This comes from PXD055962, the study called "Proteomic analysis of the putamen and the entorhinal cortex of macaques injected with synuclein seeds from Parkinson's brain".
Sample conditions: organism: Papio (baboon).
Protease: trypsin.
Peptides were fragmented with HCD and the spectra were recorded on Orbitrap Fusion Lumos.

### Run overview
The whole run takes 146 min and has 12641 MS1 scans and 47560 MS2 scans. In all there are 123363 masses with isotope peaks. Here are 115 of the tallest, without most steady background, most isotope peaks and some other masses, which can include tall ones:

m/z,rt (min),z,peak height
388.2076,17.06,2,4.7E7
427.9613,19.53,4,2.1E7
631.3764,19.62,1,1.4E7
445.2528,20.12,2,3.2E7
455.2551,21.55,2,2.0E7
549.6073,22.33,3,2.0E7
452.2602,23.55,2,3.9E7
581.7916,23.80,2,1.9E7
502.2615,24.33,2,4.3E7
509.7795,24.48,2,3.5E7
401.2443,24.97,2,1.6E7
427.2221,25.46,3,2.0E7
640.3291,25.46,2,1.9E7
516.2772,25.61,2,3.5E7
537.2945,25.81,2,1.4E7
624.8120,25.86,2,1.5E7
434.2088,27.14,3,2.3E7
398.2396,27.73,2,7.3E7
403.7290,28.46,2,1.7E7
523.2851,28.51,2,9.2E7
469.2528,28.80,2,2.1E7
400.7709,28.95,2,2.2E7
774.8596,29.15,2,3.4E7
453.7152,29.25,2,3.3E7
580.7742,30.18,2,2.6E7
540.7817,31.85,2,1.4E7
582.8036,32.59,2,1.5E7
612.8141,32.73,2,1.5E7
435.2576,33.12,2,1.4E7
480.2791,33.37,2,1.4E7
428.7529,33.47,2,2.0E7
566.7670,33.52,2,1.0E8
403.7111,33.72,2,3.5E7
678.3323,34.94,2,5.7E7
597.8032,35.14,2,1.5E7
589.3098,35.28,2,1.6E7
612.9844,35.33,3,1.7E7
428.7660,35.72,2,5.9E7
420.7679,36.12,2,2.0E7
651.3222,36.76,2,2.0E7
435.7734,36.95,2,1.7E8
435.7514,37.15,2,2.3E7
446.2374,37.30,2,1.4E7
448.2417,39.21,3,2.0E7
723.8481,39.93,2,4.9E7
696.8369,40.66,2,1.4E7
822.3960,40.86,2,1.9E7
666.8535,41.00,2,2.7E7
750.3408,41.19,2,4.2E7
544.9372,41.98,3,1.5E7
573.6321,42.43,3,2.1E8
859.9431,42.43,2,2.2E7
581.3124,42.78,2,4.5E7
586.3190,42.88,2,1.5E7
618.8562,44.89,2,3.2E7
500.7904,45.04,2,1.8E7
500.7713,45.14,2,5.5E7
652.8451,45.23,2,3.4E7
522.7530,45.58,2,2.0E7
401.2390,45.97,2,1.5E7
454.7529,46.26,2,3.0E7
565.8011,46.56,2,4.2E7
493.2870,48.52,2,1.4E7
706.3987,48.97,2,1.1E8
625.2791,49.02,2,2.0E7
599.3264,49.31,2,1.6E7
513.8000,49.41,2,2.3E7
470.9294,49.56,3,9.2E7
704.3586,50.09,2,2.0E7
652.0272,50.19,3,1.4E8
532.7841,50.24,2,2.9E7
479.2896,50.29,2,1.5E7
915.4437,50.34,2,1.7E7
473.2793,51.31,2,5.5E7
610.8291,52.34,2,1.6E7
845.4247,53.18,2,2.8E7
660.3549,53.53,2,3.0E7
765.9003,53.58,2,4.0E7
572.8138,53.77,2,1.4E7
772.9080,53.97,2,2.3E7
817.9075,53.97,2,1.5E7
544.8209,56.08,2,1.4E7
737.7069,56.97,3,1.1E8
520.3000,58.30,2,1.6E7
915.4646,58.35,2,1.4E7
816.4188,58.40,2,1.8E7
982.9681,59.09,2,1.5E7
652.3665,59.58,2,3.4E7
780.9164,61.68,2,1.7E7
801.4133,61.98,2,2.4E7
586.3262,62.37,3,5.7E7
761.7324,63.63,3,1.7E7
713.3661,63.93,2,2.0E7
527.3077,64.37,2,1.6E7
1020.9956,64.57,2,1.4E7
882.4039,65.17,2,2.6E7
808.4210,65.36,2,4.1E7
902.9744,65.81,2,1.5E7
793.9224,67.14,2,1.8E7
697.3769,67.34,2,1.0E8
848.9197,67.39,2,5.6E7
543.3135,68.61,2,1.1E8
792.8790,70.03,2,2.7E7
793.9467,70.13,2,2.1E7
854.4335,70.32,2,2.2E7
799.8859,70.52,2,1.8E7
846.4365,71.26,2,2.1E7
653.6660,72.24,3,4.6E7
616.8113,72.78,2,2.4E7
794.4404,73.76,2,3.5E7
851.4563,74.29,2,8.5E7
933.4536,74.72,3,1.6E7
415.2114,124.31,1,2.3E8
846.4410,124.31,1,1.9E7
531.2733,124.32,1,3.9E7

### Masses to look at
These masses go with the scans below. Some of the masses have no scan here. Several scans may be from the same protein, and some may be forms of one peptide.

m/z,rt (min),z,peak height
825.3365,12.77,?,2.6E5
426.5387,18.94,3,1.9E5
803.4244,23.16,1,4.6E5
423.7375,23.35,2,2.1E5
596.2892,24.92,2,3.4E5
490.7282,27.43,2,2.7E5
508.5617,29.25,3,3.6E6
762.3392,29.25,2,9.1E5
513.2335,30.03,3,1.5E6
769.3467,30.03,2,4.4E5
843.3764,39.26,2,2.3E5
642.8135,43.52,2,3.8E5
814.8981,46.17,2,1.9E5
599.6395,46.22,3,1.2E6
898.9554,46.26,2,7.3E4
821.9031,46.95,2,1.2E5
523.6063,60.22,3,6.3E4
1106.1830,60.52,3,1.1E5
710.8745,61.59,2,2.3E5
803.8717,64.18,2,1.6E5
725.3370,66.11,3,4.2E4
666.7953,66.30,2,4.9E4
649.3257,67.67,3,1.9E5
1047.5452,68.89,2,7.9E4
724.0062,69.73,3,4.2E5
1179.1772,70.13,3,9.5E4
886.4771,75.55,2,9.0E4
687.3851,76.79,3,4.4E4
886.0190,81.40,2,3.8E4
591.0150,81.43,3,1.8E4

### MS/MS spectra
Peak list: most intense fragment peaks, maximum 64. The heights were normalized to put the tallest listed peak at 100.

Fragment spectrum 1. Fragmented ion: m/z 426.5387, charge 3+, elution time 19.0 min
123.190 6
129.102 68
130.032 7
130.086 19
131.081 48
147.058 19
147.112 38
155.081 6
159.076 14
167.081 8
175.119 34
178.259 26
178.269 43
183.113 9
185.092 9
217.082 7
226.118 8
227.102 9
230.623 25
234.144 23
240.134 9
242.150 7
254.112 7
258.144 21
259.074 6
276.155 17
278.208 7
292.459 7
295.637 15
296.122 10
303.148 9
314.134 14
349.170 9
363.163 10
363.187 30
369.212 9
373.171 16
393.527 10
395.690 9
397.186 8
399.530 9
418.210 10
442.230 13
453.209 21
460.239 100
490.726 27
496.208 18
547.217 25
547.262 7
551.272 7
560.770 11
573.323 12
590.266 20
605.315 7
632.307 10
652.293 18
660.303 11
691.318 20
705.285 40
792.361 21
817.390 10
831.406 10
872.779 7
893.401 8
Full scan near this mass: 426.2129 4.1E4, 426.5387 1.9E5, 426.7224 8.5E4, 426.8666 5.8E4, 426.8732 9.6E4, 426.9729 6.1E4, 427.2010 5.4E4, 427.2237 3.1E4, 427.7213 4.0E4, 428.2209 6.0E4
Top hit: SAC(cam)KE(me)DIPSEK
Match probability: 50%
Lower-ranked matches: SAC(cam)KED(me)IPSEK (confidence 25%); SAC(cam)K(me)EDIPSEK (confidence 10%)
The site of the modification is ambiguous.
From: Astrocytic phosphoprotein PEA-15 (PEA15, A0A096MTM7, Papio anubis)
Assigned peaks (best match):
123.190 6 ?
129.102 68 y(1)-H2O
130.032 7 ?
130.086 19 y(1)-NH3
131.081 48 a(2)
147.058 19 ?
147.112 38 y(1)
155.081 6 ?
159.076 14 b(2)
167.081 8 ?
175.119 34 ?
178.259 26 ?
178.269 43 ?
183.113 9 ?
185.092 9 ?
217.082 7 ?
226.118 8 ?
227.102 9 ?
230.623 25 y(4)²⁺
234.144 23 ?
240.134 9 ?
242.150 7 ?
254.112 7 ?
258.144 21 y(2)-H2O
259.074 6 ?
276.155 17 y(2)
278.208 7 ?
292.459 7 ?
295.637 15 b(5)²⁺
296.122 10 internal-PSE-H2O
303.148 9 ?
314.134 14 internal-PSE
349.170 9 ?
363.163 10 ?
363.187 30 y(3)
369.212 9 ?
373.171 16 ?
393.527 10 ?
395.690 9 ?
397.186 8 ?
399.530 9 ?
418.210 10 ?
442.230 13 y(4)-H2O
453.209 21 ?
460.239 100 y(4)
490.726 27 ?
496.208 18 ?
547.217 25 internal-C(cam)KE(me)D
547.262 7 ?
551.272 7 ?
560.770 11 ?
573.323 12 y(5)
590.266 20 ?
605.315 7 ?
632.307 10 ?
652.293 18 ?
660.303 11 ?
691.318 20 ?
705.285 40 b(6)
792.361 21 ?
817.390 10 ?
831.406 10 y(7)
872.779 7 ?
893.401 8 ?

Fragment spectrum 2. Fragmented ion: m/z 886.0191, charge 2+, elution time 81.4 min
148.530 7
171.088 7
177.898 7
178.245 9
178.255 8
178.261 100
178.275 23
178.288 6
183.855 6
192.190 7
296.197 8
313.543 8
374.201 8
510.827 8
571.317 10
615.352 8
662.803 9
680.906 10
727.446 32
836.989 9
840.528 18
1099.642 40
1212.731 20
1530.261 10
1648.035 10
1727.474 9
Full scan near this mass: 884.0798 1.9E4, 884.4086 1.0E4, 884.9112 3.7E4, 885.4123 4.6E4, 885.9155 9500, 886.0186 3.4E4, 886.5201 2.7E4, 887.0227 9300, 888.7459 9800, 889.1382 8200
Top hit: LSLSSAISTALPLTQLR
Match probability: 90%
From: Cytoplasmic dynein 1 heavy chain 1 (DYNC1H1, A0A2I3M4W4, Papio anubis)
Assigned peaks:
148.530 7 ?
171.088 7 ?
177.898 7 ?
178.245 9 ?
178.255 8 ?
178.261 100 ?
178.275 23 ?
178.288 6 ?
183.855 6 ?
192.190 7 ?
296.197 8 b(3)-H2O
313.543 8 ?
374.201 8 ?
510.827 8 ?
571.317 10 ?
615.352 8 ?
662.803 9 ?
680.906 10 ?
727.446 32 y(6)
836.989 9 ?
840.528 18 y(7)
1099.642 40 y(10)
1212.731 20 y(11)
1530.261 10 ?
1648.035 10 ?
1727.474 9 ?

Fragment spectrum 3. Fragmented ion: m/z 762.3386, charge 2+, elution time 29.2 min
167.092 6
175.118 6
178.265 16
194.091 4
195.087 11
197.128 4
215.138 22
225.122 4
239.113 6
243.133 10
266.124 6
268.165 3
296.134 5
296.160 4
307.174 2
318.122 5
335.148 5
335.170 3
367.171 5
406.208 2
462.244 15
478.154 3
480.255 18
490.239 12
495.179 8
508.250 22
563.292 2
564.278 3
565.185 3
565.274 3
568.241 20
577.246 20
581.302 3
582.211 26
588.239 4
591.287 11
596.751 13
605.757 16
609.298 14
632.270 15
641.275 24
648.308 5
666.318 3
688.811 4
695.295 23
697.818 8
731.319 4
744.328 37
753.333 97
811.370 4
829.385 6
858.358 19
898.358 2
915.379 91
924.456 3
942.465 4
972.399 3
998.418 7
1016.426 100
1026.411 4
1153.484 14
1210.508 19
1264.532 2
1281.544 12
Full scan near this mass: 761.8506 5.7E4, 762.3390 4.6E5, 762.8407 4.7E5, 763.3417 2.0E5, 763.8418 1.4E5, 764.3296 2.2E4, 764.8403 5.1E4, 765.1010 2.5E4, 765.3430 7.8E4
Top hit: ELAGHTGYLSC(cam)C(cam)R
Match probability: 99%
From: G protein subunit beta 1 (GNB1, A0A096N6G8, Papio anubis)
Assigned peaks:
167.092 6 internal-GH-CO
175.118 6 y(1)
178.265 16 ?
194.091 4 ?
195.087 11 internal-GH
197.128 4 ?
215.138 22 a(2)
225.122 4 b(2)-H2O
239.113 6 internal-HT
243.133 10 b(2)
266.124 6 internal-AGH
268.165 3 ?
296.134 5 internal-GHT
296.160 4 b(3)-H2O
307.174 2 ?
318.122 5 y(2)-NH3
335.148 5 y(2)
335.170 3 ?
367.171 5 internal-AGHT
406.208 2 ?
462.244 15 ?
478.154 3 y(3)-NH3
480.255 18 a(5)
490.239 12 b(5)-H2O
495.179 8 y(3)
508.250 22 b(5)
563.292 2 ?
564.278 3 ?
565.185 3 y(4)-NH3
565.274 3 ?
568.241 20 y(9)-H2O²⁺
577.246 20 y(9)²⁺
581.302 3 a(6)
582.211 26 y(4)
588.239 4 ?
591.287 11 b(6)-H2O
596.751 13 y(10)-H2O²⁺
605.757 16 y(10)²⁺
609.298 14 b(6)
632.270 15 y(11)-H2O²⁺
641.275 24 y(11)²⁺
648.308 5 b(7)-H2O
666.318 3 b(7)
688.811 4 y(12)-H2O²⁺
695.295 23 y(5)
697.818 8 y(12)²⁺
731.319 4 ?
744.328 37 ?
753.333 97 parent-H2O²⁺
811.370 4 b(8)-H2O
829.385 6 b(8)
858.358 19 y(6)
898.358 2 y(7)-NH3
915.379 91 y(7)
924.456 3 b(9)-H2O
942.465 4 b(9)
972.399 3 ?
998.418 7 y(8)-H2O
1016.426 100 y(8)
1026.411 4 ?
1153.484 14 y(9)
1210.508 19 y(10)
1264.532 2 ?
1281.544 12 y(11)

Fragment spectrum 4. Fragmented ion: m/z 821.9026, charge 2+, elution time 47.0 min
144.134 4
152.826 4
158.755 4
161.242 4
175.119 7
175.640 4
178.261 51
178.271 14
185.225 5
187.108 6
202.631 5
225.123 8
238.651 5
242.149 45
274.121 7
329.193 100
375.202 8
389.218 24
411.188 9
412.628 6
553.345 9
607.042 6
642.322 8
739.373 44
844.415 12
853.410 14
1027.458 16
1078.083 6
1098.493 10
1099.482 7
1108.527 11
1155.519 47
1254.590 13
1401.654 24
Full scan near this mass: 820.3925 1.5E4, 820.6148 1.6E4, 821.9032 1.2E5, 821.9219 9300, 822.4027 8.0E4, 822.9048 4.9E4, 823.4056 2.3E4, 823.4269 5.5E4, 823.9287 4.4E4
Top hit: IQFVGAC(pam)NPPTDPGR
Match probability: 90%
From: Cytoplasmic dynein 1 heavy chain 1 (DYNC1H1, A0A2I3M4W4, Papio anubis)
Assigned peaks:
144.134 4 ?
152.826 4 ?
158.755 4 ?
161.242 4 ?
175.119 7 y(1)
175.640 4 ?
178.261 51 ?
178.271 14 ?
185.225 5 ?
187.108 6 ?
202.631 5 ?
225.123 8 b(2)-NH3
238.651 5 ?
242.149 45 b(2)
274.121 7 ?
329.193 100 y(3)
375.202 8 internal-QFV
389.218 24 b(3)
411.188 9 internal-PPTD
412.628 6 ?
553.345 9 ?
607.042 6 ?
642.322 8 y(6)
739.373 44 y(7)
844.415 12 ?
853.410 14 y(8)
1027.458 16 y(9)
1078.083 6 ?
1098.493 10 y(10)
1099.482 7 ?
1108.527 11 ?
1155.519 47 y(11)
1254.590 13 y(12)
1401.654 24 y(13)

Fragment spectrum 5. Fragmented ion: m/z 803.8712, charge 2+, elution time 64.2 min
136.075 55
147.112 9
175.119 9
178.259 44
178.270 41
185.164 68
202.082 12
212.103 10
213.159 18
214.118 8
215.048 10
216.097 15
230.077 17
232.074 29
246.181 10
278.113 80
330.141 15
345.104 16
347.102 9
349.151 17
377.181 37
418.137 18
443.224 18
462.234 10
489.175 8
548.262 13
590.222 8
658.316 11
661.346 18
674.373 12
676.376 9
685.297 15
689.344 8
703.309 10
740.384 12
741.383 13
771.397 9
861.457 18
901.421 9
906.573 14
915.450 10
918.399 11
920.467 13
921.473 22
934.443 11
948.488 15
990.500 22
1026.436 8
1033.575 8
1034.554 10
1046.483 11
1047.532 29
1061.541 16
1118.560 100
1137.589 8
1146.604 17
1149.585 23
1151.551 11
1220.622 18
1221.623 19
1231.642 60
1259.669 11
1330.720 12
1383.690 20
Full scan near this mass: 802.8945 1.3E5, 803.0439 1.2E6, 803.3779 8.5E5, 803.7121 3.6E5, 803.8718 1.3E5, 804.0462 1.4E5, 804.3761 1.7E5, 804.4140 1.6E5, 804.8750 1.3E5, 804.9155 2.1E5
Top hit: AC(cam)ADATLSQITNNID
Match probability: 75%
From: G protein subunit beta 1 (GNB1, A0A096N6G8, Papio anubis), if the peptide is right
Assigned peaks:
136.075 55 ?
147.112 9 ?
175.119 9 ?
178.259 44 ?
178.270 41 ?
185.164 68 ?
202.082 12 ?
212.103 10 ?
213.159 18 ?
214.118 8 ?
215.048 10 ?
216.097 15 ?
230.077 17 ?
232.074 29 b(2)
246.181 10 ?
278.113 80 ?
330.141 15 ?
345.104 16 ?
347.102 9 ?
349.151 17 ?
377.181 37 ?
418.137 18 b(4)
443.224 18 ?
462.234 10 ?
489.175 8 b(5)
548.262 13 ?
590.222 8 b(6)
658.316 11 ?
661.346 18 ?
674.373 12 ?
676.376 9 ?
685.297 15 b(7)-H2O
689.344 8 y(6)
703.309 10 b(7)
740.384 12 ?
741.383 13 ?
771.397 9 ?
861.457 18 ?
901.421 9 ?
906.573 14 ?
915.450 10 ?
918.399 11 b(9)
920.467 13 ?
921.473 22 ?
934.443 11 ?
948.488 15 ?
990.500 22 ?
1026.436 8 ?
1033.575 8 ?
1034.554 10 ?
1046.483 11 ?
1047.532 29 ?
1061.541 16 ?
1118.560 100 y(10)
1137.589 8 ?
1146.604 17 ?
1149.585 23 ?
1151.551 11 ?
1220.622 18 ?
1221.623 19 ?
1231.642 60 ?
1259.669 11 ?
1330.720 12 ?
1383.690 20 ?

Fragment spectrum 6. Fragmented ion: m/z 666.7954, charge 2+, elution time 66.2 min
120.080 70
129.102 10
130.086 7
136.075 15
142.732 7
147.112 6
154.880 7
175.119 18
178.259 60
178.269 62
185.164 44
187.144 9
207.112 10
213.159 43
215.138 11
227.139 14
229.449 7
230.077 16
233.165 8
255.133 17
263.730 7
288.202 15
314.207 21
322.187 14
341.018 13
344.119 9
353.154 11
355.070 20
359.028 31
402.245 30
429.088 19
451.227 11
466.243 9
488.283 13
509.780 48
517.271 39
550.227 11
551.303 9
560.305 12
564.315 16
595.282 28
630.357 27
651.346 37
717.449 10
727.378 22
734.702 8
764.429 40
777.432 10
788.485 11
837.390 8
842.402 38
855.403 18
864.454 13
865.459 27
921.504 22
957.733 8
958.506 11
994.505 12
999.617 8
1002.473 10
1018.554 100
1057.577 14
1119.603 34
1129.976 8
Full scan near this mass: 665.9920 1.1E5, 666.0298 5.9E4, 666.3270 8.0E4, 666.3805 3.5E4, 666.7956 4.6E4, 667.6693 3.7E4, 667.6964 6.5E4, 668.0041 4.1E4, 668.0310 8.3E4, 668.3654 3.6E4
Top hit: DNNFDYLEFR
Match probability: 99%
From: Anion exchange protein (SLC4A4, A0A8I5NF08, Papio anubis)
Assigned peaks:
120.080 70 imm. F
129.102 10 ?
130.086 7 ?
136.075 15 imm. Y
142.732 7 ?
147.112 6 ?
154.880 7 ?
175.119 18 y(1)
178.259 60 ?
178.269 62 ?
185.164 44 ?
187.144 9 ?
207.112 10 ?
213.159 43 ?
215.138 11 ?
227.139 14 ?
229.449 7 ?
230.077 16 b(2)
233.165 8 ?
255.133 17 ?
263.730 7 ?
288.202 15 ?
314.207 21 ?
322.187 14 y(2)
341.018 13 ?
344.119 9 b(3)
353.154 11 ?
355.070 20 ?
359.028 31 ?
402.245 30 ?
429.088 19 ?
451.227 11 y(3)
466.243 9 ?
488.283 13 ?
509.780 48 ?
517.271 39 ?
550.227 11 ?
551.303 9 ?
560.305 12 ?
564.315 16 y(4)
595.282 28 ?
630.357 27 ?
651.346 37 ?
717.449 10 ?
727.378 22 y(5)
734.702 8 ?
764.429 40 ?
777.432 10 ?
788.485 11 ?
837.390 8 ?
842.402 38 y(6)
855.403 18 ?
864.454 13 ?
865.459 27 ?
921.504 22 ?
957.733 8 ?
958.506 11 ?
994.505 12 ?
999.617 8 ?
1002.473 10 ?
1018.554 100 ?
1057.577 14 ?
1119.603 34 ?
1129.976 8 ?

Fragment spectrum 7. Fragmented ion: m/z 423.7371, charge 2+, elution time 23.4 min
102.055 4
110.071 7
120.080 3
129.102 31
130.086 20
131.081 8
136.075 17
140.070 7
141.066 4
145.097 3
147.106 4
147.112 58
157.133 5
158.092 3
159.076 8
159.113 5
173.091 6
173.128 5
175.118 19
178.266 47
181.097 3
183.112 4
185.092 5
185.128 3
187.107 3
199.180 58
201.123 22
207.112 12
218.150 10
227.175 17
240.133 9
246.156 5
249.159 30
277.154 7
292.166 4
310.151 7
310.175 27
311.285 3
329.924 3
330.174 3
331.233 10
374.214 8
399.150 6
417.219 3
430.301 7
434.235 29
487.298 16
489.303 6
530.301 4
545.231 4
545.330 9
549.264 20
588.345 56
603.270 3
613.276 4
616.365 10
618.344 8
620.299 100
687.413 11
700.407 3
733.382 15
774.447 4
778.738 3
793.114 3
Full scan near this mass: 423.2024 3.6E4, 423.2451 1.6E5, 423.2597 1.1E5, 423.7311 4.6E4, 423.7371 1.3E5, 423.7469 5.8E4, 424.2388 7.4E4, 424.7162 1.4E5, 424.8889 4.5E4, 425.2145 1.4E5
Top hit: LLADSTAR
Match probability: 99%
From: Talin 2 (A0A096NM98, Papio anubis)
Assigned peaks:
102.055 4 ?
110.071 7 ?
120.080 3 ?
129.102 31 ?
130.086 20 ?
131.081 8 ?
136.075 17 ?
140.070 7 ?
141.066 4 ?
145.097 3 ?
147.106 4 ?
147.112 58 ?
157.133 5 ?
158.092 3 y(1)-NH3
159.076 8 ?
159.113 5 ?
173.091 6 ?
173.128 5 ?
175.118 19 y(1)
178.266 47 ?
181.097 3 ?
183.112 4 ?
185.092 5 ?
185.128 3 ?
187.107 3 ?
199.180 58 a(2)
201.123 22 ?
207.112 12 ?
218.150 10 ?
227.175 17 b(2)
240.133 9 ?
246.156 5 y(2)
249.159 30 ?
277.154 7 ?
292.166 4 ?
310.151 7 ?
310.175 27 ?
311.285 3 ?
329.924 3 ?
330.174 3 y(3)-NH3
331.233 10 ?
374.214 8 ?
399.150 6 ?
417.219 3 ?
430.301 7 ?
434.235 29 y(4)
487.298 16 ?
489.303 6 ?
530.301 4 ?
545.231 4 ?
545.330 9 ?
549.264 20 y(5)
588.345 56 ?
603.270 3 y(6)-NH3
613.276 4 ?
616.365 10 ?
618.344 8 ?
620.299 100 y(6)
687.413 11 ?
700.407 3 ?
733.382 15 y(7)
774.447 4 ?
778.738 3 ?
793.114 3 ?

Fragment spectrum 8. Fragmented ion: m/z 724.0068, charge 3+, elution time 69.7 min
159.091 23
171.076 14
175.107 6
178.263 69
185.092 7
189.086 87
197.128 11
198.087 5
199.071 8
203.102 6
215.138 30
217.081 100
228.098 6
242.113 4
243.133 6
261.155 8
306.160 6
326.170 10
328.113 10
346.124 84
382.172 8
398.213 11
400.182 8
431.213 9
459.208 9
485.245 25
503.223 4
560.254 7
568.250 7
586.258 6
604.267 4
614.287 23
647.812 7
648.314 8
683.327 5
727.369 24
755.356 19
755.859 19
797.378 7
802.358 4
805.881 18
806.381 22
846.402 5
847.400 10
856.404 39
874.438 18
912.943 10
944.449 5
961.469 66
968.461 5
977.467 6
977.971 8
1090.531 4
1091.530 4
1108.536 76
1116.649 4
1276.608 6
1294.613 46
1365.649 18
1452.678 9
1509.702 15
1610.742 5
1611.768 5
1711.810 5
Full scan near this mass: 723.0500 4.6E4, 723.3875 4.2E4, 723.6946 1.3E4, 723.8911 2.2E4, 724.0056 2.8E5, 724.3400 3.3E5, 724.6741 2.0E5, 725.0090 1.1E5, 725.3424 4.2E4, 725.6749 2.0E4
Top hit: SEEITTGSAWFSFLESHNK
Match probability: 99%
From: Astrocytic phosphoprotein PEA-15 (PEA15, A0A096MTM7, Papio anubis)
Assigned peaks:
159.091 23 imm. W
171.076 14 ?
175.107 6 internal-TT-CO
178.263 69 ?
185.092 7 internal-TT-H2O
189.086 87 a(2)
197.128 11 internal-IT-H2O
198.087 5 ?
199.071 8 b(2)-H2O
203.102 6 internal-TT
215.138 30 internal-IT
217.081 100 b(2)
228.098 6 ?
242.113 4 ?
243.133 6 internal-EI
261.155 8 y(2)
306.160 6 ?
326.170 10 ?
328.113 10 b(3)-H2O
346.124 84 b(3)
382.172 8 internal-FSF
398.213 11 y(3)
400.182 8 ?
431.213 9 a(4)
459.208 9 b(4)
485.245 25 y(4)
503.223 4 ?
560.254 7 b(5)
568.250 7 internal-WFSF
586.258 6 ?
604.267 4 ?
614.287 23 y(5)
647.812 7 y(10)²⁺
648.314 8 y(10)²⁺ isotope
683.327 5 y(11)²⁺
727.369 24 y(6)
755.356 19 y(13)²⁺
755.859 19 y(13)²⁺ isotope
797.378 7 ?
802.358 4 ?
805.881 18 y(14)²⁺
806.381 22 y(14)²⁺ isotope
846.402 5 ?
847.400 10 y(15)-H2O²⁺
856.404 39 y(15)²⁺
874.438 18 y(7)
912.943 10 y(16)²⁺
944.449 5 y(8)-NH3
961.469 66 y(8)
968.461 5 y(17)-H2O²⁺
977.467 6 y(17)²⁺
977.971 8 y(17)²⁺ isotope
1090.531 4 y(9)-H2O
1091.530 4 y(9)-H2O isotope
1108.536 76 y(9)
1116.649 4 ?
1276.608 6 y(10)-H2O
1294.613 46 y(10)
1365.649 18 y(11)
1452.678 9 y(12)
1509.702 15 y(13)
1610.742 5 y(14)
1611.768 5 ?
1711.810 5 y(15)

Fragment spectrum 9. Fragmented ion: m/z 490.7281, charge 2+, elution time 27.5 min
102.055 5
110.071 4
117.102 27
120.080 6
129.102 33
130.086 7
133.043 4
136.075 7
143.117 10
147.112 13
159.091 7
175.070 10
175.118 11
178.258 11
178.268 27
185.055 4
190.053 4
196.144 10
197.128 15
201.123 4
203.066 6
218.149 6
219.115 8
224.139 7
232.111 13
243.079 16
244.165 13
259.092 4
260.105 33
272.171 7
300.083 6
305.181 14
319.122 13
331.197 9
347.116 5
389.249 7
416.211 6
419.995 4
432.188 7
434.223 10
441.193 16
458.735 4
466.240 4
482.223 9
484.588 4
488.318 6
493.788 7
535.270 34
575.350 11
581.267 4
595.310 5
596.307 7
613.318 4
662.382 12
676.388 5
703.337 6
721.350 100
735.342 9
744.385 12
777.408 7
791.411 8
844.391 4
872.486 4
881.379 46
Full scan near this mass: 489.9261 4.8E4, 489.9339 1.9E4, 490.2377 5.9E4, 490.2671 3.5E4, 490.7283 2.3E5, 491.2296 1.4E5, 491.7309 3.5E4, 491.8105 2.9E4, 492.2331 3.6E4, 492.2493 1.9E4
Top hit: VC(cam)WTESAK
Match probability: 99%
From: Amine oxidase (MAOB, A0A096P0S6, Papio anubis)
Assigned peaks:
102.055 5 imm. E
110.071 4 ?
117.102 27 ?
120.080 6 ?
129.102 33 y(1)-H2O
130.086 7 y(1)-NH3
133.043 4 imm. C(cam)
136.075 7 ?
143.117 10 ?
147.112 13 y(1)
159.091 7 imm. W
175.070 10 ?
175.118 11 ?
178.258 11 ?
178.268 27 ?
185.055 4 ?
190.053 4 ?
196.144 10 ?
197.128 15 ?
201.123 4 y(2)-NH3
203.066 6 ?
218.149 6 y(2)
219.115 8 ?
224.139 7 ?
232.111 13 a(2)
243.079 16 ?
244.165 13 ?
259.092 4 ?
260.105 33 b(2)
272.171 7 ?
300.083 6 ?
305.181 14 y(3)
319.122 13 internal-C(cam)W-CO
331.197 9 ?
347.116 5 internal-C(cam)W
389.249 7 ?
416.211 6 y(4)-H2O
419.995 4 ?
432.188 7 y(7)-H2O²⁺
434.223 10 y(4)
441.193 16 y(7)²⁺
458.735 4 ?
466.240 4 ?
482.223 9 ?
484.588 4 ?
488.318 6 ?
493.788 7 ?
535.270 34 y(5)
575.350 11 ?
581.267 4 ?
595.310 5 ?
596.307 7 ?
613.318 4 ?
662.382 12 ?
676.388 5 ?
703.337 6 y(6)-H2O
721.350 100 y(6)
735.342 9 ?
744.385 12 ?
777.408 7 ?
791.411 8 ?
844.391 4 ?
872.486 4 ?
881.379 46 y(7)

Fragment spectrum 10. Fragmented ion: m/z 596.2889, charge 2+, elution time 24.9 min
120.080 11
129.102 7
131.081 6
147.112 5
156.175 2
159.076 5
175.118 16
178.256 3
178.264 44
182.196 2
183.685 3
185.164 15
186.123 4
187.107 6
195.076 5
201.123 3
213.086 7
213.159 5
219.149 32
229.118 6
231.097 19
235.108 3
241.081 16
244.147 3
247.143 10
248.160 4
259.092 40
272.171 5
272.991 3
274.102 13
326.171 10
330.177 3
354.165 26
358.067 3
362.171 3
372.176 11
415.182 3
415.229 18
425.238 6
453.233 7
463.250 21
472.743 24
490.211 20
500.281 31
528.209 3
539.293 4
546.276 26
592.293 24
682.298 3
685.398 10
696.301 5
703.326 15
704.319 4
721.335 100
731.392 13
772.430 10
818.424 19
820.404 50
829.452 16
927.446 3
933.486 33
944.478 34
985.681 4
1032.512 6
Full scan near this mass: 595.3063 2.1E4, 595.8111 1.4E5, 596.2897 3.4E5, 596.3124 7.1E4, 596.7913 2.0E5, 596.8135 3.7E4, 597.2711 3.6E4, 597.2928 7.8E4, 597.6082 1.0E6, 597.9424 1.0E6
Top hit: EELVEESQTK
Match probability: 99%
From: Pseudouridine-5'-phosphatase (PUDP, A0A2I3MTZ8, Papio anubis)
Assigned peaks:
120.080 11 ?
129.102 7 y(1)-H2O
131.081 6 ?
147.112 5 y(1)
156.175 2 ?
159.076 5 ?
175.118 16 ?
178.256 3 ?
178.264 44 ?
182.196 2 ?
183.685 3 ?
185.164 15 internal-LV-CO
186.123 4 ?
187.107 6 ?
195.076 5 ?
201.123 3 internal-VE-CO
213.086 7 ?
213.159 5 internal-LV
219.149 32 ?
229.118 6 internal-VE
231.097 19 a(2)
235.108 3 ?
241.081 16 b(2)-H2O
244.147 3 ?
247.143 10 ?
248.160 4 y(2)
259.092 40 b(2)
272.171 5 ?
272.991 3 ?
274.102 13 ?
326.171 10 ?
330.177 3 ?
354.165 26 b(3)-H2O
358.067 3 ?
362.171 3 ?
372.176 11 b(3)
415.182 3 ?
415.229 18 ?
425.238 6 ?
453.233 7 b(4)-H2O
463.250 21 y(4)
472.743 24 ?
490.211 20 ?
500.281 31 ?
528.209 3 ?
539.293 4 ?
546.276 26 ?
592.293 24 y(5)
682.298 3 ?
685.398 10 ?
696.301 5 ?
703.326 15 y(6)-H2O
704.319 4 ?
721.335 100 y(6)
731.392 13 ?
772.430 10 ?
818.424 19 ?
820.404 50 y(7)
829.452 16 ?
927.446 3 ?
933.486 33 y(8)
944.478 34 ?
985.681 4 ?
1032.512 6 ?
Probable co-eluting peptide: SADVSPTTEGVK [z=2] - 159.076 is b(2) | 274.102 is b(3) | 731.392 is y(7) | 818.424 is y(8) | 1032.512 is y(10)

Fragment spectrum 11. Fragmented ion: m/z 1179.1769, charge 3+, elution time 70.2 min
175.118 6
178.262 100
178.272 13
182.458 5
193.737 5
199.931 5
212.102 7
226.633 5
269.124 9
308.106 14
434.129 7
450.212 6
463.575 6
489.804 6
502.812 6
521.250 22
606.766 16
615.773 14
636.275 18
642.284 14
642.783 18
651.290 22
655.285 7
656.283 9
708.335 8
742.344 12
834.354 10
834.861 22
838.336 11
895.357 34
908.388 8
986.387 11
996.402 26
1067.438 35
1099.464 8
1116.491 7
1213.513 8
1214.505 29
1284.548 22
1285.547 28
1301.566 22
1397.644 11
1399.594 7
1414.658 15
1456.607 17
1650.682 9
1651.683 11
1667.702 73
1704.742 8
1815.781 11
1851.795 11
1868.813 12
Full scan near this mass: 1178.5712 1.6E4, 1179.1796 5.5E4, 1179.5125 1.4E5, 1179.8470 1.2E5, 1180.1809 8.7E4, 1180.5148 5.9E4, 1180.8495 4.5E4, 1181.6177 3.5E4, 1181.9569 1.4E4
Top hit: QTFTGHESDINAIC(cam)FFPNGNAFATGSDDATC(pam)R
Match probability: 75%
From: G protein subunit beta 1 (GNB1, A0A096N6G8, Papio anubis), if the peptide is right
Assigned peaks:
175.118 6 y(1)
178.262 100 ?
178.272 13 ?
182.458 5 ?
193.737 5 ?
199.931 5 ?
212.102 7 b(2)-H2O
226.633 5 ?
269.124 9 internal-PNG
308.106 14 internal-C(cam)F
434.129 7 ?
450.212 6 y(3)
463.575 6 ?
489.804 6 ?
502.812 6 ?
521.250 22 y(4)
606.766 16 b(11)-H2O²⁺
615.773 14 b(11)²⁺
636.275 18 y(5)
642.284 14 b(12)-H2O²⁺
642.783 18 b(12)-NH3²⁺
651.290 22 b(12)²⁺
655.285 7 b(6)-NH3
656.283 9 ?
708.335 8 ?
742.344 12 ?
834.354 10 y(16)²⁺
834.861 22 ?
838.336 11 y(7)
895.357 34 y(8)
908.388 8 ?
986.387 11 b(9)-NH3
996.402 26 y(9)
1067.438 35 y(10)
1099.464 8 b(10)-NH3
1116.491 7 b(10)
1213.513 8 b(11)-NH3
1214.505 29 y(11)
1284.548 22 b(12)-NH3
1285.547 28 y(12)
1301.566 22 b(12)
1397.644 11 b(13)-NH3
1399.594 7 y(13)
1414.658 15 b(13)
1456.607 17 y(14)
1650.682 9 y(16)-NH3
1651.683 11 y(16)-NH3 isotope
1667.702 73 y(16)
1704.742 8 b(15)-NH3
1815.781 11 ?
1851.795 11 b(16)-NH3
1868.813 12 b(16)

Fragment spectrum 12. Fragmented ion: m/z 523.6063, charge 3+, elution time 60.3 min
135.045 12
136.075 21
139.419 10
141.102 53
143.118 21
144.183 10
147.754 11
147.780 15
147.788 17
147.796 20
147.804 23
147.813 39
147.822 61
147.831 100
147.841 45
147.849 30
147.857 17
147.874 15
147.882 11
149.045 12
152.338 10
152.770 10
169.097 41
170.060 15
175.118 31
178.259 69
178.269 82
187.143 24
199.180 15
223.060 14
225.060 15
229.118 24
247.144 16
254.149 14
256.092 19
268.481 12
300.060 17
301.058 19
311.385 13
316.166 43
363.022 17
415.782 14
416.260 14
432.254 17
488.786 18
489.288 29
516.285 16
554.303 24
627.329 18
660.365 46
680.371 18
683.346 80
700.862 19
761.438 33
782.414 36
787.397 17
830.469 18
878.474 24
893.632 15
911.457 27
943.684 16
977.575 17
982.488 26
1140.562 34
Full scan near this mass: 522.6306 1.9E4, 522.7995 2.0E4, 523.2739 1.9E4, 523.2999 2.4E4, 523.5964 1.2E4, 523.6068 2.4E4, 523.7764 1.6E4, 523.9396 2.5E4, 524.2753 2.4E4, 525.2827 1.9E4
Top hit: PAFLSAAEVEEHLR
Match probability: 99%
From: Ketimine reductase mu-crystallin (CRYM, A0A096NHA3, Papio anubis)
Assigned peaks:
135.045 12 ?
136.075 21 ?
139.419 10 ?
141.102 53 a(2)
143.118 21 ?
144.183 10 ?
147.754 11 ?
147.780 15 ?
147.788 17 ?
147.796 20 ?
147.804 23 ?
147.813 39 ?
147.822 61 ?
147.831 100 ?
147.841 45 ?
147.849 30 ?
147.857 17 ?
147.874 15 ?
147.882 11 ?
149.045 12 ?
152.338 10 ?
152.770 10 ?
169.097 41 b(2)
170.060 15 ?
175.118 31 y(1)
178.259 69 ?
178.269 82 ?
187.143 24 ?
199.180 15 ?
223.060 14 ?
225.060 15 ?
229.118 24 ?
247.144 16 ?
254.149 14 ?
256.092 19 ?
268.481 12 ?
300.060 17 ?
301.058 19 ?
311.385 13 ?
316.166 43 b(3)
363.022 17 ?
415.782 14 ?
416.260 14 ?
432.254 17 ?
488.786 18 ?
489.288 29 ?
516.285 16 b(5)
554.303 24 y(4)
627.329 18 y(11)²⁺
660.365 46 ?
680.371 18 ?
683.346 80 y(5)
700.862 19 y(12)²⁺
761.438 33 ?
782.414 36 y(6)
787.397 17 b(8)
830.469 18 ?
878.474 24 ?
893.632 15 ?
911.457 27 y(7)
943.684 16 ?
977.575 17 ?
982.488 26 y(8)
1140.562 34 y(10)

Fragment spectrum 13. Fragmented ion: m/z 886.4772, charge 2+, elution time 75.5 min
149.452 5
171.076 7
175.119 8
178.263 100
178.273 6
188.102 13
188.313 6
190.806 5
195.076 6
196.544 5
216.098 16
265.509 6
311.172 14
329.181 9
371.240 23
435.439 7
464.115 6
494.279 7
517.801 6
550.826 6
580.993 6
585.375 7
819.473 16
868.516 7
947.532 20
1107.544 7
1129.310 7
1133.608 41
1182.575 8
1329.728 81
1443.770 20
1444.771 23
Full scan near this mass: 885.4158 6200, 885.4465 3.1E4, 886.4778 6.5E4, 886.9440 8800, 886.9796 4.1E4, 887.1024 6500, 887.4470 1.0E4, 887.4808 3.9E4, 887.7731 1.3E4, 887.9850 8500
Top hit: NTLNPVWQTFSIPVR
Match probability: 99%
From: Copine-5 (CPNE5, A0A096NHT0, Papio anubis)
Assigned peaks:
149.452 5 ?
171.076 7 ?
175.119 8 y(1)
178.263 100 ?
178.273 6 ?
188.102 13 a(2)
188.313 6 ?
190.806 5 ?
195.076 6 ?
196.544 5 ?
216.098 16 b(2)
265.509 6 ?
311.172 14 b(3)-H2O
329.181 9 b(3)
371.240 23 y(3)
435.439 7 ?
464.115 6 ?
494.279 7 ?
517.801 6 ?
550.826 6 ?
580.993 6 ?
585.375 7 ?
819.473 16 y(7)
868.516 7 ?
947.532 20 y(8)
1107.544 7 ?
1129.310 7 ?
1133.608 41 y(9)
1182.575 8 ?
1329.728 81 y(11)
1443.770 20 y(12)
1444.771 23 y(12) isotope

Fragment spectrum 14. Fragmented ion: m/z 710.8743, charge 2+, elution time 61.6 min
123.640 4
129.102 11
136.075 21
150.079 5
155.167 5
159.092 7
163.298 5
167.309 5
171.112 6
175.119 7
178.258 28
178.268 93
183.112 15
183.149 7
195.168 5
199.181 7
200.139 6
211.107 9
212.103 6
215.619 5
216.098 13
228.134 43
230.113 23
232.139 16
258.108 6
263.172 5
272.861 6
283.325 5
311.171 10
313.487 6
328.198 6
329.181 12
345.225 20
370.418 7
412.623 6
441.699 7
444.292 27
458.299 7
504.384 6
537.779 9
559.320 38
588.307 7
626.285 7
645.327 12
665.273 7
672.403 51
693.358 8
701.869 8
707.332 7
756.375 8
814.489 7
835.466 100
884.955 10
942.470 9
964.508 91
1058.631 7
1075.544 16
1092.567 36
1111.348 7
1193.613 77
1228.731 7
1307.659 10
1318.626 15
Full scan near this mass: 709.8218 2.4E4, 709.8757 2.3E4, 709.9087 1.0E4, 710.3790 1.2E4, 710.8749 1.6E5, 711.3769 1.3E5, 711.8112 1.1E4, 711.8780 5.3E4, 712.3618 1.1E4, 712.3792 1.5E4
Top hit: INTQEYLDVLGR
Match probability: 99%
From: Calcium voltage-gated channel auxiliary subunit alpha2delta 1 (CACNA2D1, A0A096NS34, Papio anubis)
Assigned peaks:
123.640 4 ?
129.102 11 ?
136.075 21 imm. Y
150.079 5 ?
155.167 5 ?
159.092 7 ?
163.298 5 ?
167.309 5 ?
171.112 6 internal-LG
175.119 7 y(1)
178.258 28 ?
178.268 93 ?
183.112 15 ?
183.149 7 ?
195.168 5 ?
199.181 7 ?
200.139 6 a(2)
211.107 9 b(2)-NH3
212.103 6 internal-TQ-H2O
215.619 5 ?
216.098 13 internal-NT
228.134 43 b(2)
230.113 23 internal-TQ
232.139 16 y(2)
258.108 6 internal-QE
263.172 5 ?
272.861 6 ?
283.325 5 ?
311.171 10 b(3)-H2O
313.487 6 ?
328.198 6 y(3)-NH3
329.181 12 b(3)
345.225 20 y(3)
370.418 7 ?
412.623 6 ?
441.699 7 ?
444.292 27 y(4)
458.299 7 ?
504.384 6 ?
537.779 9 y(9)-H2O²⁺
559.320 38 y(5)
588.307 7 y(10)-H2O²⁺
626.285 7 ?
645.327 12 y(11)-H2O²⁺
665.273 7 ?
672.403 51 y(6)
693.358 8 ?
701.869 8 parent-H2O²⁺
707.332 7 ?
756.375 8 ?
814.489 7 ?
835.466 100 y(7)
884.955 10 ?
942.470 9 ?
964.508 91 y(8)
1058.631 7 ?
1075.544 16 y(9)-NH3
1092.567 36 y(9)
1111.348 7 ?
1193.613 77 y(10)
1228.731 7 ?
1307.659 10 y(11)
1318.626 15 ?

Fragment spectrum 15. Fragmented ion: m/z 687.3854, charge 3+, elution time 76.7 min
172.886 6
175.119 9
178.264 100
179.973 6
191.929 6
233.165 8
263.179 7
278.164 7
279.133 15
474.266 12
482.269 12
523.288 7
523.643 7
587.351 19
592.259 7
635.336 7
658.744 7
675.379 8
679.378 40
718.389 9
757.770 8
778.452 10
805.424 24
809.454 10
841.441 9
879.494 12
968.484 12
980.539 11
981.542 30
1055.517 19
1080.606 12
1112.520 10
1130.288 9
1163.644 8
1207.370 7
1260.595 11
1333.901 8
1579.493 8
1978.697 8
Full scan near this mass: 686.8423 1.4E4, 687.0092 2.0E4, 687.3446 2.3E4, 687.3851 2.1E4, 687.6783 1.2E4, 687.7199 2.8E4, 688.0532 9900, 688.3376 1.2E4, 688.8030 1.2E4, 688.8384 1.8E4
Top hit: K(me)GFSYLVTAVTTVGVAYAAK
Match probability: 35%
From: Ubiquinol-cytochrome c reductase, Rieske iron-sulfur polypeptide 1 (UQCRFS1, A0A0A0MXF2, Papio anubis), if the peptide is right
Assigned peaks:
172.886 6 ?
175.119 9 ?
178.264 100 ?
179.973 6 ?
191.929 6 ?
233.165 8 ?
263.179 7 ?
278.164 7 ?
279.133 15 ?
474.266 12 ?
482.269 12 b(9)-H2O²⁺
523.288 7 y(5)
523.643 7 ?
587.351 19 ?
592.259 7 ?
635.336 7 ?
658.744 7 ?
675.379 8 ?
679.378 40 y(7)
718.389 9 ?
757.770 8 ?
778.452 10 y(8)
805.424 24 ?
809.454 10 b(7)
841.441 9 ?
879.494 12 y(9)
968.484 12 ?
980.539 11 y(10)
981.542 30 b(9)
1055.517 19 ?
1080.606 12 b(10)
1112.520 10 ?
1130.288 9 ?
1163.644 8 b(11)-H2O
1207.370 7 ?
1260.595 11 ?
1333.901 8 ?
1579.493 8 ?
1978.697 8 ?

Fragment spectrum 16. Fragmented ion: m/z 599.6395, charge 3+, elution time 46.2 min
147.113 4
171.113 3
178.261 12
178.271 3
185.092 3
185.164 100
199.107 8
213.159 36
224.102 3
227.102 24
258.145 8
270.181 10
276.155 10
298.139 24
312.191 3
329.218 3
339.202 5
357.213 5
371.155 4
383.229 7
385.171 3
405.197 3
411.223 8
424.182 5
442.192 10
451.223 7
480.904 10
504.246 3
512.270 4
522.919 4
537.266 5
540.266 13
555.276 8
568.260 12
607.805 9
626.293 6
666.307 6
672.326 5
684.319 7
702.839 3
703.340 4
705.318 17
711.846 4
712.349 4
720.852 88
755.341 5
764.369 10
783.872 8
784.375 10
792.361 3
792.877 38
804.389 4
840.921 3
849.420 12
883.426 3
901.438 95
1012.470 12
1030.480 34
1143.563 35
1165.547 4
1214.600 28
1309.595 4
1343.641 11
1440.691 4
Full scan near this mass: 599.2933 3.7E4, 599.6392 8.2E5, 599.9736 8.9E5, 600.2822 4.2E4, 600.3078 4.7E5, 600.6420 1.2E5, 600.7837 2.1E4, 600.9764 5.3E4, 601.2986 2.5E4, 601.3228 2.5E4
Top hit: VLGSPEALEPVHYEEK
Match probability: 99%
From: Amine oxidase (MAOB, A0A096P0S6, Papio anubis)
Assigned peaks:
147.113 4 y(1)
171.113 3 internal-LG
178.261 12 ?
178.271 3 ?
185.092 3 internal-SP
185.164 100 a(2)
199.107 8 internal-PE-CO
213.159 36 b(2)
224.102 3 ?
227.102 24 internal-PE
258.145 8 y(2)-H2O
270.181 10 b(3)
276.155 10 y(2)
298.139 24 internal-PEA
312.191 3 ?
329.218 3 a(4)
339.202 5 b(4)-H2O
357.213 5 b(4)
371.155 4 internal-GSPE
383.229 7 ?
385.171 3 internal-SPEA
405.197 3 y(3)
411.223 8 internal-PEAL
424.182 5 ?
442.192 10 ?
451.223 7 y(7)²⁺
480.904 10 ?
504.246 3 ?
512.270 4 ?
522.919 4 ?
537.266 5 ?
540.266 13 internal-PEALE
555.276 8 ?
568.260 12 y(4)
607.805 9 y(10)²⁺
626.293 6 internal-PVHYE
666.307 6 ?
672.326 5 y(11)²⁺
684.319 7 ?
702.839 3 ?
703.340 4 ?
705.318 17 y(5)
711.846 4 y(12)-H2O²⁺
712.349 4 y(12)-H2O²⁺ isotope
720.852 88 y(12)²⁺
755.341 5 ?
764.369 10 y(13)²⁺
783.872 8 y(14)-H2O²⁺
784.375 10 y(14)-H2O²⁺ isotope
792.361 3 ?
792.877 38 y(14)²⁺
804.389 4 y(6)
840.921 3 ?
849.420 12 y(15)²⁺
883.426 3 y(7)-H2O
901.438 95 y(7)
1012.470 12 y(8)-H2O
1030.480 34 y(8)
1143.563 35 y(9)
1165.547 4 ?
1214.600 28 y(10)
1309.595 4 ?
1343.641 11 y(11)
1440.691 4 y(12)

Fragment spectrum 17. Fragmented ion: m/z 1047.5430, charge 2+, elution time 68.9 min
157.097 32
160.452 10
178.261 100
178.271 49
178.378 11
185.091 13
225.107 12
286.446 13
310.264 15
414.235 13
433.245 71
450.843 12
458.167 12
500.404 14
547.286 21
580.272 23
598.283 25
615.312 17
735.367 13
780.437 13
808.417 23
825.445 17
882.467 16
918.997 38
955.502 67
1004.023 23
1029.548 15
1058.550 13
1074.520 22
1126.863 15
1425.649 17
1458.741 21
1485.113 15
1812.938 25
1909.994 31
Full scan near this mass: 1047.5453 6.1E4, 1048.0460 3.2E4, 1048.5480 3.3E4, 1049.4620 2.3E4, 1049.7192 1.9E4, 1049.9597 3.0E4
Top hit: SPPPSGIATLVSGIAGEEQQR
Match probability: 90%
From: Dynactin subunit 1 (DCTN1, A0A8I5NN68, Papio anubis)
Assigned peaks:
157.097 32 a(2)
160.452 10 ?
178.261 100 ?
178.271 49 ?
178.378 11 ?
185.091 13 b(2)
225.107 12 ?
286.446 13 ?
310.264 15 ?
414.235 13 ?
433.245 71 ?
450.843 12 ?
458.167 12 ?
500.404 14 ?
547.286 21 ?
580.272 23 ?
598.283 25 ?
615.312 17 ?
735.367 13 ?
780.437 13 ?
808.417 23 b(9)
825.445 17 ?
882.467 16 ?
918.997 38 ?
955.502 67 y(19)²⁺
1004.023 23 y(20)²⁺
1029.548 15 ?
1058.550 13 ?
1074.520 22 y(10)
1126.863 15 ?
1425.649 17 ?
1458.741 21 y(14)
1485.113 15 ?
1812.938 25 y(18)
1909.994 31 y(19)

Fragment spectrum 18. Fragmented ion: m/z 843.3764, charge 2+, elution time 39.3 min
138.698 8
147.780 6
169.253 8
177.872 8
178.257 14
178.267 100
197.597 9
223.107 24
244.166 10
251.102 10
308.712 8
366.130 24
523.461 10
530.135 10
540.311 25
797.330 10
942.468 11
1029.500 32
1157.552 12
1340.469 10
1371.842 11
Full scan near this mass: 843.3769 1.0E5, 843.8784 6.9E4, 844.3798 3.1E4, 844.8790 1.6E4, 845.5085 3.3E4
Top hit: SYDYQSVC(cam)E(me)PGAAPK
Match probability: 85%
From: Calcium voltage-gated channel auxiliary subunit alpha2delta 1 (CACNA2D1, A0A096NS34, Papio anubis)
Assigned peaks:
138.698 8 ?
147.780 6 ?
169.253 8 ?
177.872 8 ?
178.257 14 ?
178.267 100 ?
197.597 9 ?
223.107 24 a(2)
244.166 10 y(2)
251.102 10 b(2)
308.712 8 ?
366.130 24 b(3)
523.461 10 ?
530.135 10 ?
540.311 25 y(6)
797.330 10 ?
942.468 11 y(9)
1029.500 32 y(10)
1157.552 12 y(11)
1340.469 10 ?
1371.842 11 ?

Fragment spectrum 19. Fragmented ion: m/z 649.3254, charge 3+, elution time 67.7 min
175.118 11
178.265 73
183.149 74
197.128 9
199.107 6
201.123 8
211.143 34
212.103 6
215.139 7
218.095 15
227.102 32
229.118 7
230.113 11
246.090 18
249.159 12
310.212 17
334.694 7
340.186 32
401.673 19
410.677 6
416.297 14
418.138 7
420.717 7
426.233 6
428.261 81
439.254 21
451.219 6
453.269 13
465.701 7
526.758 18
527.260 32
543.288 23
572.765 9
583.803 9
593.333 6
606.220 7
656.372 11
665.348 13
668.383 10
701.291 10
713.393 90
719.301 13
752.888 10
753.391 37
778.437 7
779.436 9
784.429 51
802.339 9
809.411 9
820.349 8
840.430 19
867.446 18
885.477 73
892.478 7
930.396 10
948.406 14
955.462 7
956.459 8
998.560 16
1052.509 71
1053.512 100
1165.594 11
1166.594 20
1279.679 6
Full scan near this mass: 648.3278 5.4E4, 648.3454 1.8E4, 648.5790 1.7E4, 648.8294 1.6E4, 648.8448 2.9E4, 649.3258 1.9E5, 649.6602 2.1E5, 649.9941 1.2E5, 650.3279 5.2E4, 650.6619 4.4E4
Top hit: AC(pam)GDSTLTQITAGLDPVGR
Match probability: 75%
From: a variant or close relative of G protein subunit beta 1 (GNB1, A0A096N6G8, Papio anubis), if the peptide is right
Assigned peaks:
175.118 11 y(1)
178.265 73 ?
183.149 74 ?
197.128 9 ?
199.107 6 ?
201.123 8 ?
211.143 34 ?
212.103 6 internal-TAG-H2O
215.139 7 ?
218.095 15 a(2)
227.102 32 ?
229.118 7 ?
230.113 11 internal-TAG
246.090 18 b(2)
249.159 12 ?
310.212 17 ?
334.694 7 ?
340.186 32 ?
401.673 19 ?
410.677 6 ?
416.297 14 ?
418.138 7 b(4)
420.717 7 ?
426.233 6 ?
428.261 81 y(4)
439.254 21 ?
451.219 6 ?
453.269 13 ?
465.701 7 ?
526.758 18 ?
527.260 32 ?
543.288 23 y(5)
572.765 9 ?
583.803 9 ?
593.333 6 ?
606.220 7 b(6)
656.372 11 y(6)
665.348 13 ?
668.383 10 ?
701.291 10 b(7)-H2O
713.393 90 y(7)
719.301 13 b(7)
752.888 10 ?
753.391 37 ?
778.437 7 ?
779.436 9 ?
784.429 51 y(8)
802.339 9 b(8)-H2O
809.411 9 ?
820.349 8 b(8)
840.430 19 ?
867.446 18 ?
885.477 73 y(9)
892.478 7 ?
930.396 10 b(9)-H2O
948.406 14 b(9)
955.462 7 ?
956.459 8 ?
998.560 16 y(10)
1052.509 71 ?
1053.512 100 ?
1165.594 11 ?
1166.594 20 ?
1279.679 6 ?

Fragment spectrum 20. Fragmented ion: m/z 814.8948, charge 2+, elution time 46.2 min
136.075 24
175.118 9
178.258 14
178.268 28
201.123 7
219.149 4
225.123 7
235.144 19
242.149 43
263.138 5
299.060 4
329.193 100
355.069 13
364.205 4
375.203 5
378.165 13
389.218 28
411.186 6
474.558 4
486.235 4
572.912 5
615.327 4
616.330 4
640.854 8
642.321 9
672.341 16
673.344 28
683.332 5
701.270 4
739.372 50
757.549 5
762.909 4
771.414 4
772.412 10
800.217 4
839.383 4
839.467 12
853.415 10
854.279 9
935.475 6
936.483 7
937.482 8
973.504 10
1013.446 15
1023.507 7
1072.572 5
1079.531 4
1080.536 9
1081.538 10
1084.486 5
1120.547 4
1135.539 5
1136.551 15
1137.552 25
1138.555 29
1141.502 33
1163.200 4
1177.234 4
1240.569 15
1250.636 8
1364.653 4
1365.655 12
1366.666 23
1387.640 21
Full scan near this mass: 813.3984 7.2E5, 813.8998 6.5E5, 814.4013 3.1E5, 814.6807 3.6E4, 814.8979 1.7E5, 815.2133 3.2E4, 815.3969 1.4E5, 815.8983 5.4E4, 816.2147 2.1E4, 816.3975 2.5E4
Against scan 4, the neutral mass is about 14.02 Da lighter. Recurring here: scan 4's b(2), b(3), y(1), y(3), y(6), y(7) and y(8). Shifted by that mass: scan 4's y(9) to 1013.446, y(10) to 1084.486, y(11) to 1141.502, y(12) to 1240.569, y(13) to 1387.640.
Top hit: IQFVGAC(cam)NPPTDPGR
Match probability: 99%
From: Cytoplasmic dynein 1 heavy chain 1 (DYNC1H1, A0A2I3M4W4, Papio anubis)
Assigned peaks:
136.075 24 ?
175.118 9 y(1)
178.258 14 ?
178.268 28 ?
201.123 7 ?
219.149 4 ?
225.123 7 b(2)-NH3
235.144 19 ?
242.149 43 b(2)
263.138 5 ?
299.060 4 ?
329.193 100 y(3)
355.069 13 ?
364.205 4 ?
375.203 5 internal-QFV
378.165 13 ?
389.218 28 b(3)
411.186 6 internal-PPTD
474.558 4 ?
486.235 4 ?
572.912 5 ?
615.327 4 ?
616.330 4 ?
640.854 8 ?
642.321 9 y(6)
672.341 16 ?
673.344 28 ?
683.332 5 ?
701.270 4 ?
739.372 50 y(7)
757.549 5 ?
762.909 4 ?
771.414 4 ?
772.412 10 ?
800.217 4 ?
839.383 4 ?
839.467 12 ?
853.415 10 y(8)
854.279 9 ?
935.475 6 ?
936.483 7 ?
937.482 8 ?
973.504 10 ?
1013.446 15 y(9)
1023.507 7 ?
1072.572 5 ?
1079.531 4 ?
1080.536 9 ?
1081.538 10 ?
1084.486 5 y(10)
1120.547 4 ?
1135.539 5 ?
1136.551 15 ?
1137.552 25 ?
1138.555 29 ?
1141.502 33 y(11)
1163.200 4 ?
1177.234 4 ?
1240.569 15 y(12)
1250.636 8 ?
1364.653 4 ?
1365.655 12 ?
1366.666 23 ?
1387.640 21 y(13)

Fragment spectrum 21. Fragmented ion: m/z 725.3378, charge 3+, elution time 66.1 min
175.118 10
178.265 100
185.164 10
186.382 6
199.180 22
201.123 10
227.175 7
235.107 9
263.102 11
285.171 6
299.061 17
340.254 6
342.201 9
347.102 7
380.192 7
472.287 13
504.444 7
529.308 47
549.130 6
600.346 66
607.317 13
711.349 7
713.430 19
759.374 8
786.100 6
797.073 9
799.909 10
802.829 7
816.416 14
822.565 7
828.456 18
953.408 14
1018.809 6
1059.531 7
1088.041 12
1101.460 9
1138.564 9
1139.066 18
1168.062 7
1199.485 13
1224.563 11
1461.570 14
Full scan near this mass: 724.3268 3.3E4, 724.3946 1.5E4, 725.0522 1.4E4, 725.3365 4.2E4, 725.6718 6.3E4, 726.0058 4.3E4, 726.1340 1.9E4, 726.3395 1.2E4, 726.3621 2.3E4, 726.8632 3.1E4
Top hit: unknown

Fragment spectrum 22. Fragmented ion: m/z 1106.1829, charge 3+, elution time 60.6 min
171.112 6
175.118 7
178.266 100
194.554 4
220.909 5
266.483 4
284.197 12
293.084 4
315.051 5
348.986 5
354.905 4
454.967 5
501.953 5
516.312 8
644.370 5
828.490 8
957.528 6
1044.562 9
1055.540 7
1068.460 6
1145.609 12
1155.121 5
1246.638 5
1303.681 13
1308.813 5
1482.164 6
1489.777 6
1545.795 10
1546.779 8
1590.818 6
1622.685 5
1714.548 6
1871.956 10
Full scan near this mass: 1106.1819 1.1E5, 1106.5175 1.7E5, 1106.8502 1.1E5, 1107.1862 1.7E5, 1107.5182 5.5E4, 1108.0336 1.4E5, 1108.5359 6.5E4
Top hit: AVLASM(ox)DNENM(ox)HTPDIGGQGTTSEAIQDIIR
Match probability: 90%
From: Isocitrate dehydrogenase [NAD] subunit, mitochondrial (IDH3G, A0A2I3M9J2, Papio anubis)
Assigned peaks:
171.112 6 b(2)
175.118 7 y(1)
178.266 100 ?
194.554 4 ?
220.909 5 ?
266.483 4 ?
284.197 12 b(3)
293.084 4 ?
315.051 5 ?
348.986 5 ?
354.905 4 ?
454.967 5 ?
501.953 5 ?
516.312 8 y(4)
644.370 5 y(5)
828.490 8 y(7)
957.528 6 y(8)
1044.562 9 y(9)
1055.540 7 ?
1068.460 6 ?
1145.609 12 y(10)
1155.121 5 ?
1246.638 5 ?
1303.681 13 y(12)
1308.813 5 ?
1482.164 6 ?
1489.777 6 ?
1545.795 10 y(15)
1546.779 8 ?
1590.818 6 ?
1622.685 5 ?
1714.548 6 ?
1871.956 10 ?

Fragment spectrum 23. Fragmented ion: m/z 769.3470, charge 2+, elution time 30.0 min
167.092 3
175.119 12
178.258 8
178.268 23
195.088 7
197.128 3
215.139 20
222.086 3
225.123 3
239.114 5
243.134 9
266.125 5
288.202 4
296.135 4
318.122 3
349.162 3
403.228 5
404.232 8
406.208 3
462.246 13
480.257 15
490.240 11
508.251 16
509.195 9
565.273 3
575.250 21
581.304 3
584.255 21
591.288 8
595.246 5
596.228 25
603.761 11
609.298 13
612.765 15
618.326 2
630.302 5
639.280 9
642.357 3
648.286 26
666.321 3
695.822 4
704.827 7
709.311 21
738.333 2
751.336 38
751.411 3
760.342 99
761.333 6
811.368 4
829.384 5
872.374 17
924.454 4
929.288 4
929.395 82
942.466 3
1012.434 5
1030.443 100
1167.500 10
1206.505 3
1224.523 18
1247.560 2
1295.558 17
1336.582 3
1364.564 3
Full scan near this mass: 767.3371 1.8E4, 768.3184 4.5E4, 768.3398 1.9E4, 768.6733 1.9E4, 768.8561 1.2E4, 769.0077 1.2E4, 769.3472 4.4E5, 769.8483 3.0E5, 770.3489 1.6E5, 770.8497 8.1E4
Compared with scan 3, the neutral mass is about 14.02 Da heavier. Recurring here: scan 3's b(2), b(5), b(6), b(7), b(8), b(9) and y(1). Shifted by that mass: that scan's y(2) to 349.162, y(3) to 509.195, y(4) to 596.228, y(5) to 709.311, y(6) to 872.374.
Top hit: ELAGHTGYLSC(cam)C(pam)R
Match probability: 90%
From: G protein subunit beta 1 (GNB1, A0A096N6G8, Papio anubis)
Assigned peaks:
167.092 3 internal-GH-CO
175.119 12 y(1)
178.258 8 ?
178.268 23 ?
195.088 7 internal-GH
197.128 3 ?
215.139 20 a(2)
222.086 3 ?
225.123 3 b(2)-H2O
239.114 5 internal-HT
243.134 9 b(2)
266.125 5 internal-AGH
288.202 4 ?
296.135 4 internal-GHT
318.122 3 ?
349.162 3 y(2)
403.228 5 ?
404.232 8 ?
406.208 3 ?
462.246 13 ?
480.257 15 a(5)
490.240 11 b(5)-H2O
508.251 16 b(5)
509.195 9 y(3)
565.273 3 ?
575.250 21 y(9)-H2O²⁺
581.304 3 a(6)
584.255 21 y(9)²⁺
591.288 8 b(6)-H2O
595.246 5 ?
596.228 25 y(4)
603.761 11 y(10)-H2O²⁺
609.298 13 b(6)
612.765 15 y(10)²⁺
618.326 2 ?
630.302 5 ?
639.280 9 y(11)-H2O²⁺
642.357 3 ?
648.286 26 y(11)²⁺
666.321 3 b(7)
695.822 4 y(12)-H2O²⁺
704.827 7 y(12)²⁺
709.311 21 y(5)
738.333 2 ?
751.336 38 ?
751.411 3 ?
760.342 99 parent-H2O²⁺
761.333 6 ?
811.368 4 b(8)-H2O
829.384 5 b(8)
872.374 17 y(6)
924.454 4 b(9)-H2O
929.288 4 ?
929.395 82 y(7)
942.466 3 b(9)
1012.434 5 y(8)-H2O
1030.443 100 y(8)
1167.500 10 y(9)
1206.505 3 y(10)-H2O
1224.523 18 y(10)
1247.560 2 ?
1295.558 17 y(11)
1336.582 3 ?
1364.564 3 ?

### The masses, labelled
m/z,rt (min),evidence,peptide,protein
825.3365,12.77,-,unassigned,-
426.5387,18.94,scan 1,SAC(cam)KE(me)DIPSEK (site uncertain),PEA15
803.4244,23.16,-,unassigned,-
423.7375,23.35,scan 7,LLADSTAR,Talin 2 (A0A096NM98)
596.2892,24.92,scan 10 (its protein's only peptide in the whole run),EELVEESQTK,PUDP (rests on one peptide)
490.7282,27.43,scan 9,VC(cam)WTESAK,MAOB
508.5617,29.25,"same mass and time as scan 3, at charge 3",ELAGHTGYLSC(cam)C(cam)R,GNB1
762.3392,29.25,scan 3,ELAGHTGYLSC(cam)C(cam)R,GNB1
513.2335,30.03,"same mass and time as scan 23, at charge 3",ELAGHTGYLSC(cam)C(pam)R,GNB1
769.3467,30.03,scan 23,ELAGHTGYLSC(cam)C(pam)R,GNB1
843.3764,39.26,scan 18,SYDYQSVC(cam)E(me)PGAAPK,CACNA2D1
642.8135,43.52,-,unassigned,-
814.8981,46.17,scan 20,IQFVGAC(cam)NPPTDPGR,DYNC1H1
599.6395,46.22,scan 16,VLGSPEALEPVHYEEK,MAOB
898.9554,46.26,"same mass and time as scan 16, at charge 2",VLGSPEALEPVHYEEK,MAOB
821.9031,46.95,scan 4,IQFVGAC(pam)NPPTDPGR,DYNC1H1
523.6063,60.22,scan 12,PAFLSAAEVEEHLR,CRYM
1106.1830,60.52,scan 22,AVLASM(ox)DNENM(ox)HTPDIGGQGTTSEAIQDIIR,IDH3G
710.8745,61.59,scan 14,INTQEYLDVLGR,CACNA2D1
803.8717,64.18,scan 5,AC(cam)ADATLSQITNNID (uncertain),"GNB1, if the peptide is right"
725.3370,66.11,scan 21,unassigned,-
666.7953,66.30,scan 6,DNNFDYLEFR,SLC4A4
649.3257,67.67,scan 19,AC(pam)GDSTLTQITAGLDPVGR (uncertain),"a variant or close relative of GNB1, if the peptide is right"
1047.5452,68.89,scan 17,SPPPSGIATLVSGIAGEEQQR,DCTN1
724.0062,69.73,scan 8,SEEITTGSAWFSFLESHNK,PEA15
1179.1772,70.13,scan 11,QTFTGHESDINAIC(cam)FFPNGNAFATGSDDATC(pam)R (uncertain),"GNB1, if the peptide is right"
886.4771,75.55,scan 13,NTLNPVWQTFSIPVR,CPNE5
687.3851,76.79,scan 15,K(me)GFSYLVTAVTTVGVAYAAK (only a guess),"UQCRFS1, if the peptide is right"
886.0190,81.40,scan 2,LSLSSAISTALPLTQLR,DYNC1H1
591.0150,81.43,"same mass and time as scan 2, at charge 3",LSLSSAISTALPLTQLR,DYNC1H1

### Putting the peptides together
- Scans 1 and 8: 2 peptides of Astrocytic phosphoprotein PEA-15 (PEA15, A0A096MTM7, Papio anubis). These scans cover residues 46-75 of its 151 residues.
- Scans 2, 4 and 20: 2 peptides of Cytoplasmic dynein 1 heavy chain 1 (DYNC1H1, A0A2I3M4W4, Papio anubis). These scans cover residues 2706-2720 and 4575-4591 of its 4646 residues.
- Scans 9 and 16: 2 peptides of Amine oxidase (MAOB, A0A096P0S6, Papio anubis). These scans cover residues 147-154 and 363-378 of its 512 residues.
- Scans 14 and 18: 2 peptides of Calcium voltage-gated channel auxiliary subunit alpha2delta 1 (CACNA2D1, A0A096NS34, Papio anubis). These scans cover residues 404-415 and 868-882 of its 1074 residues.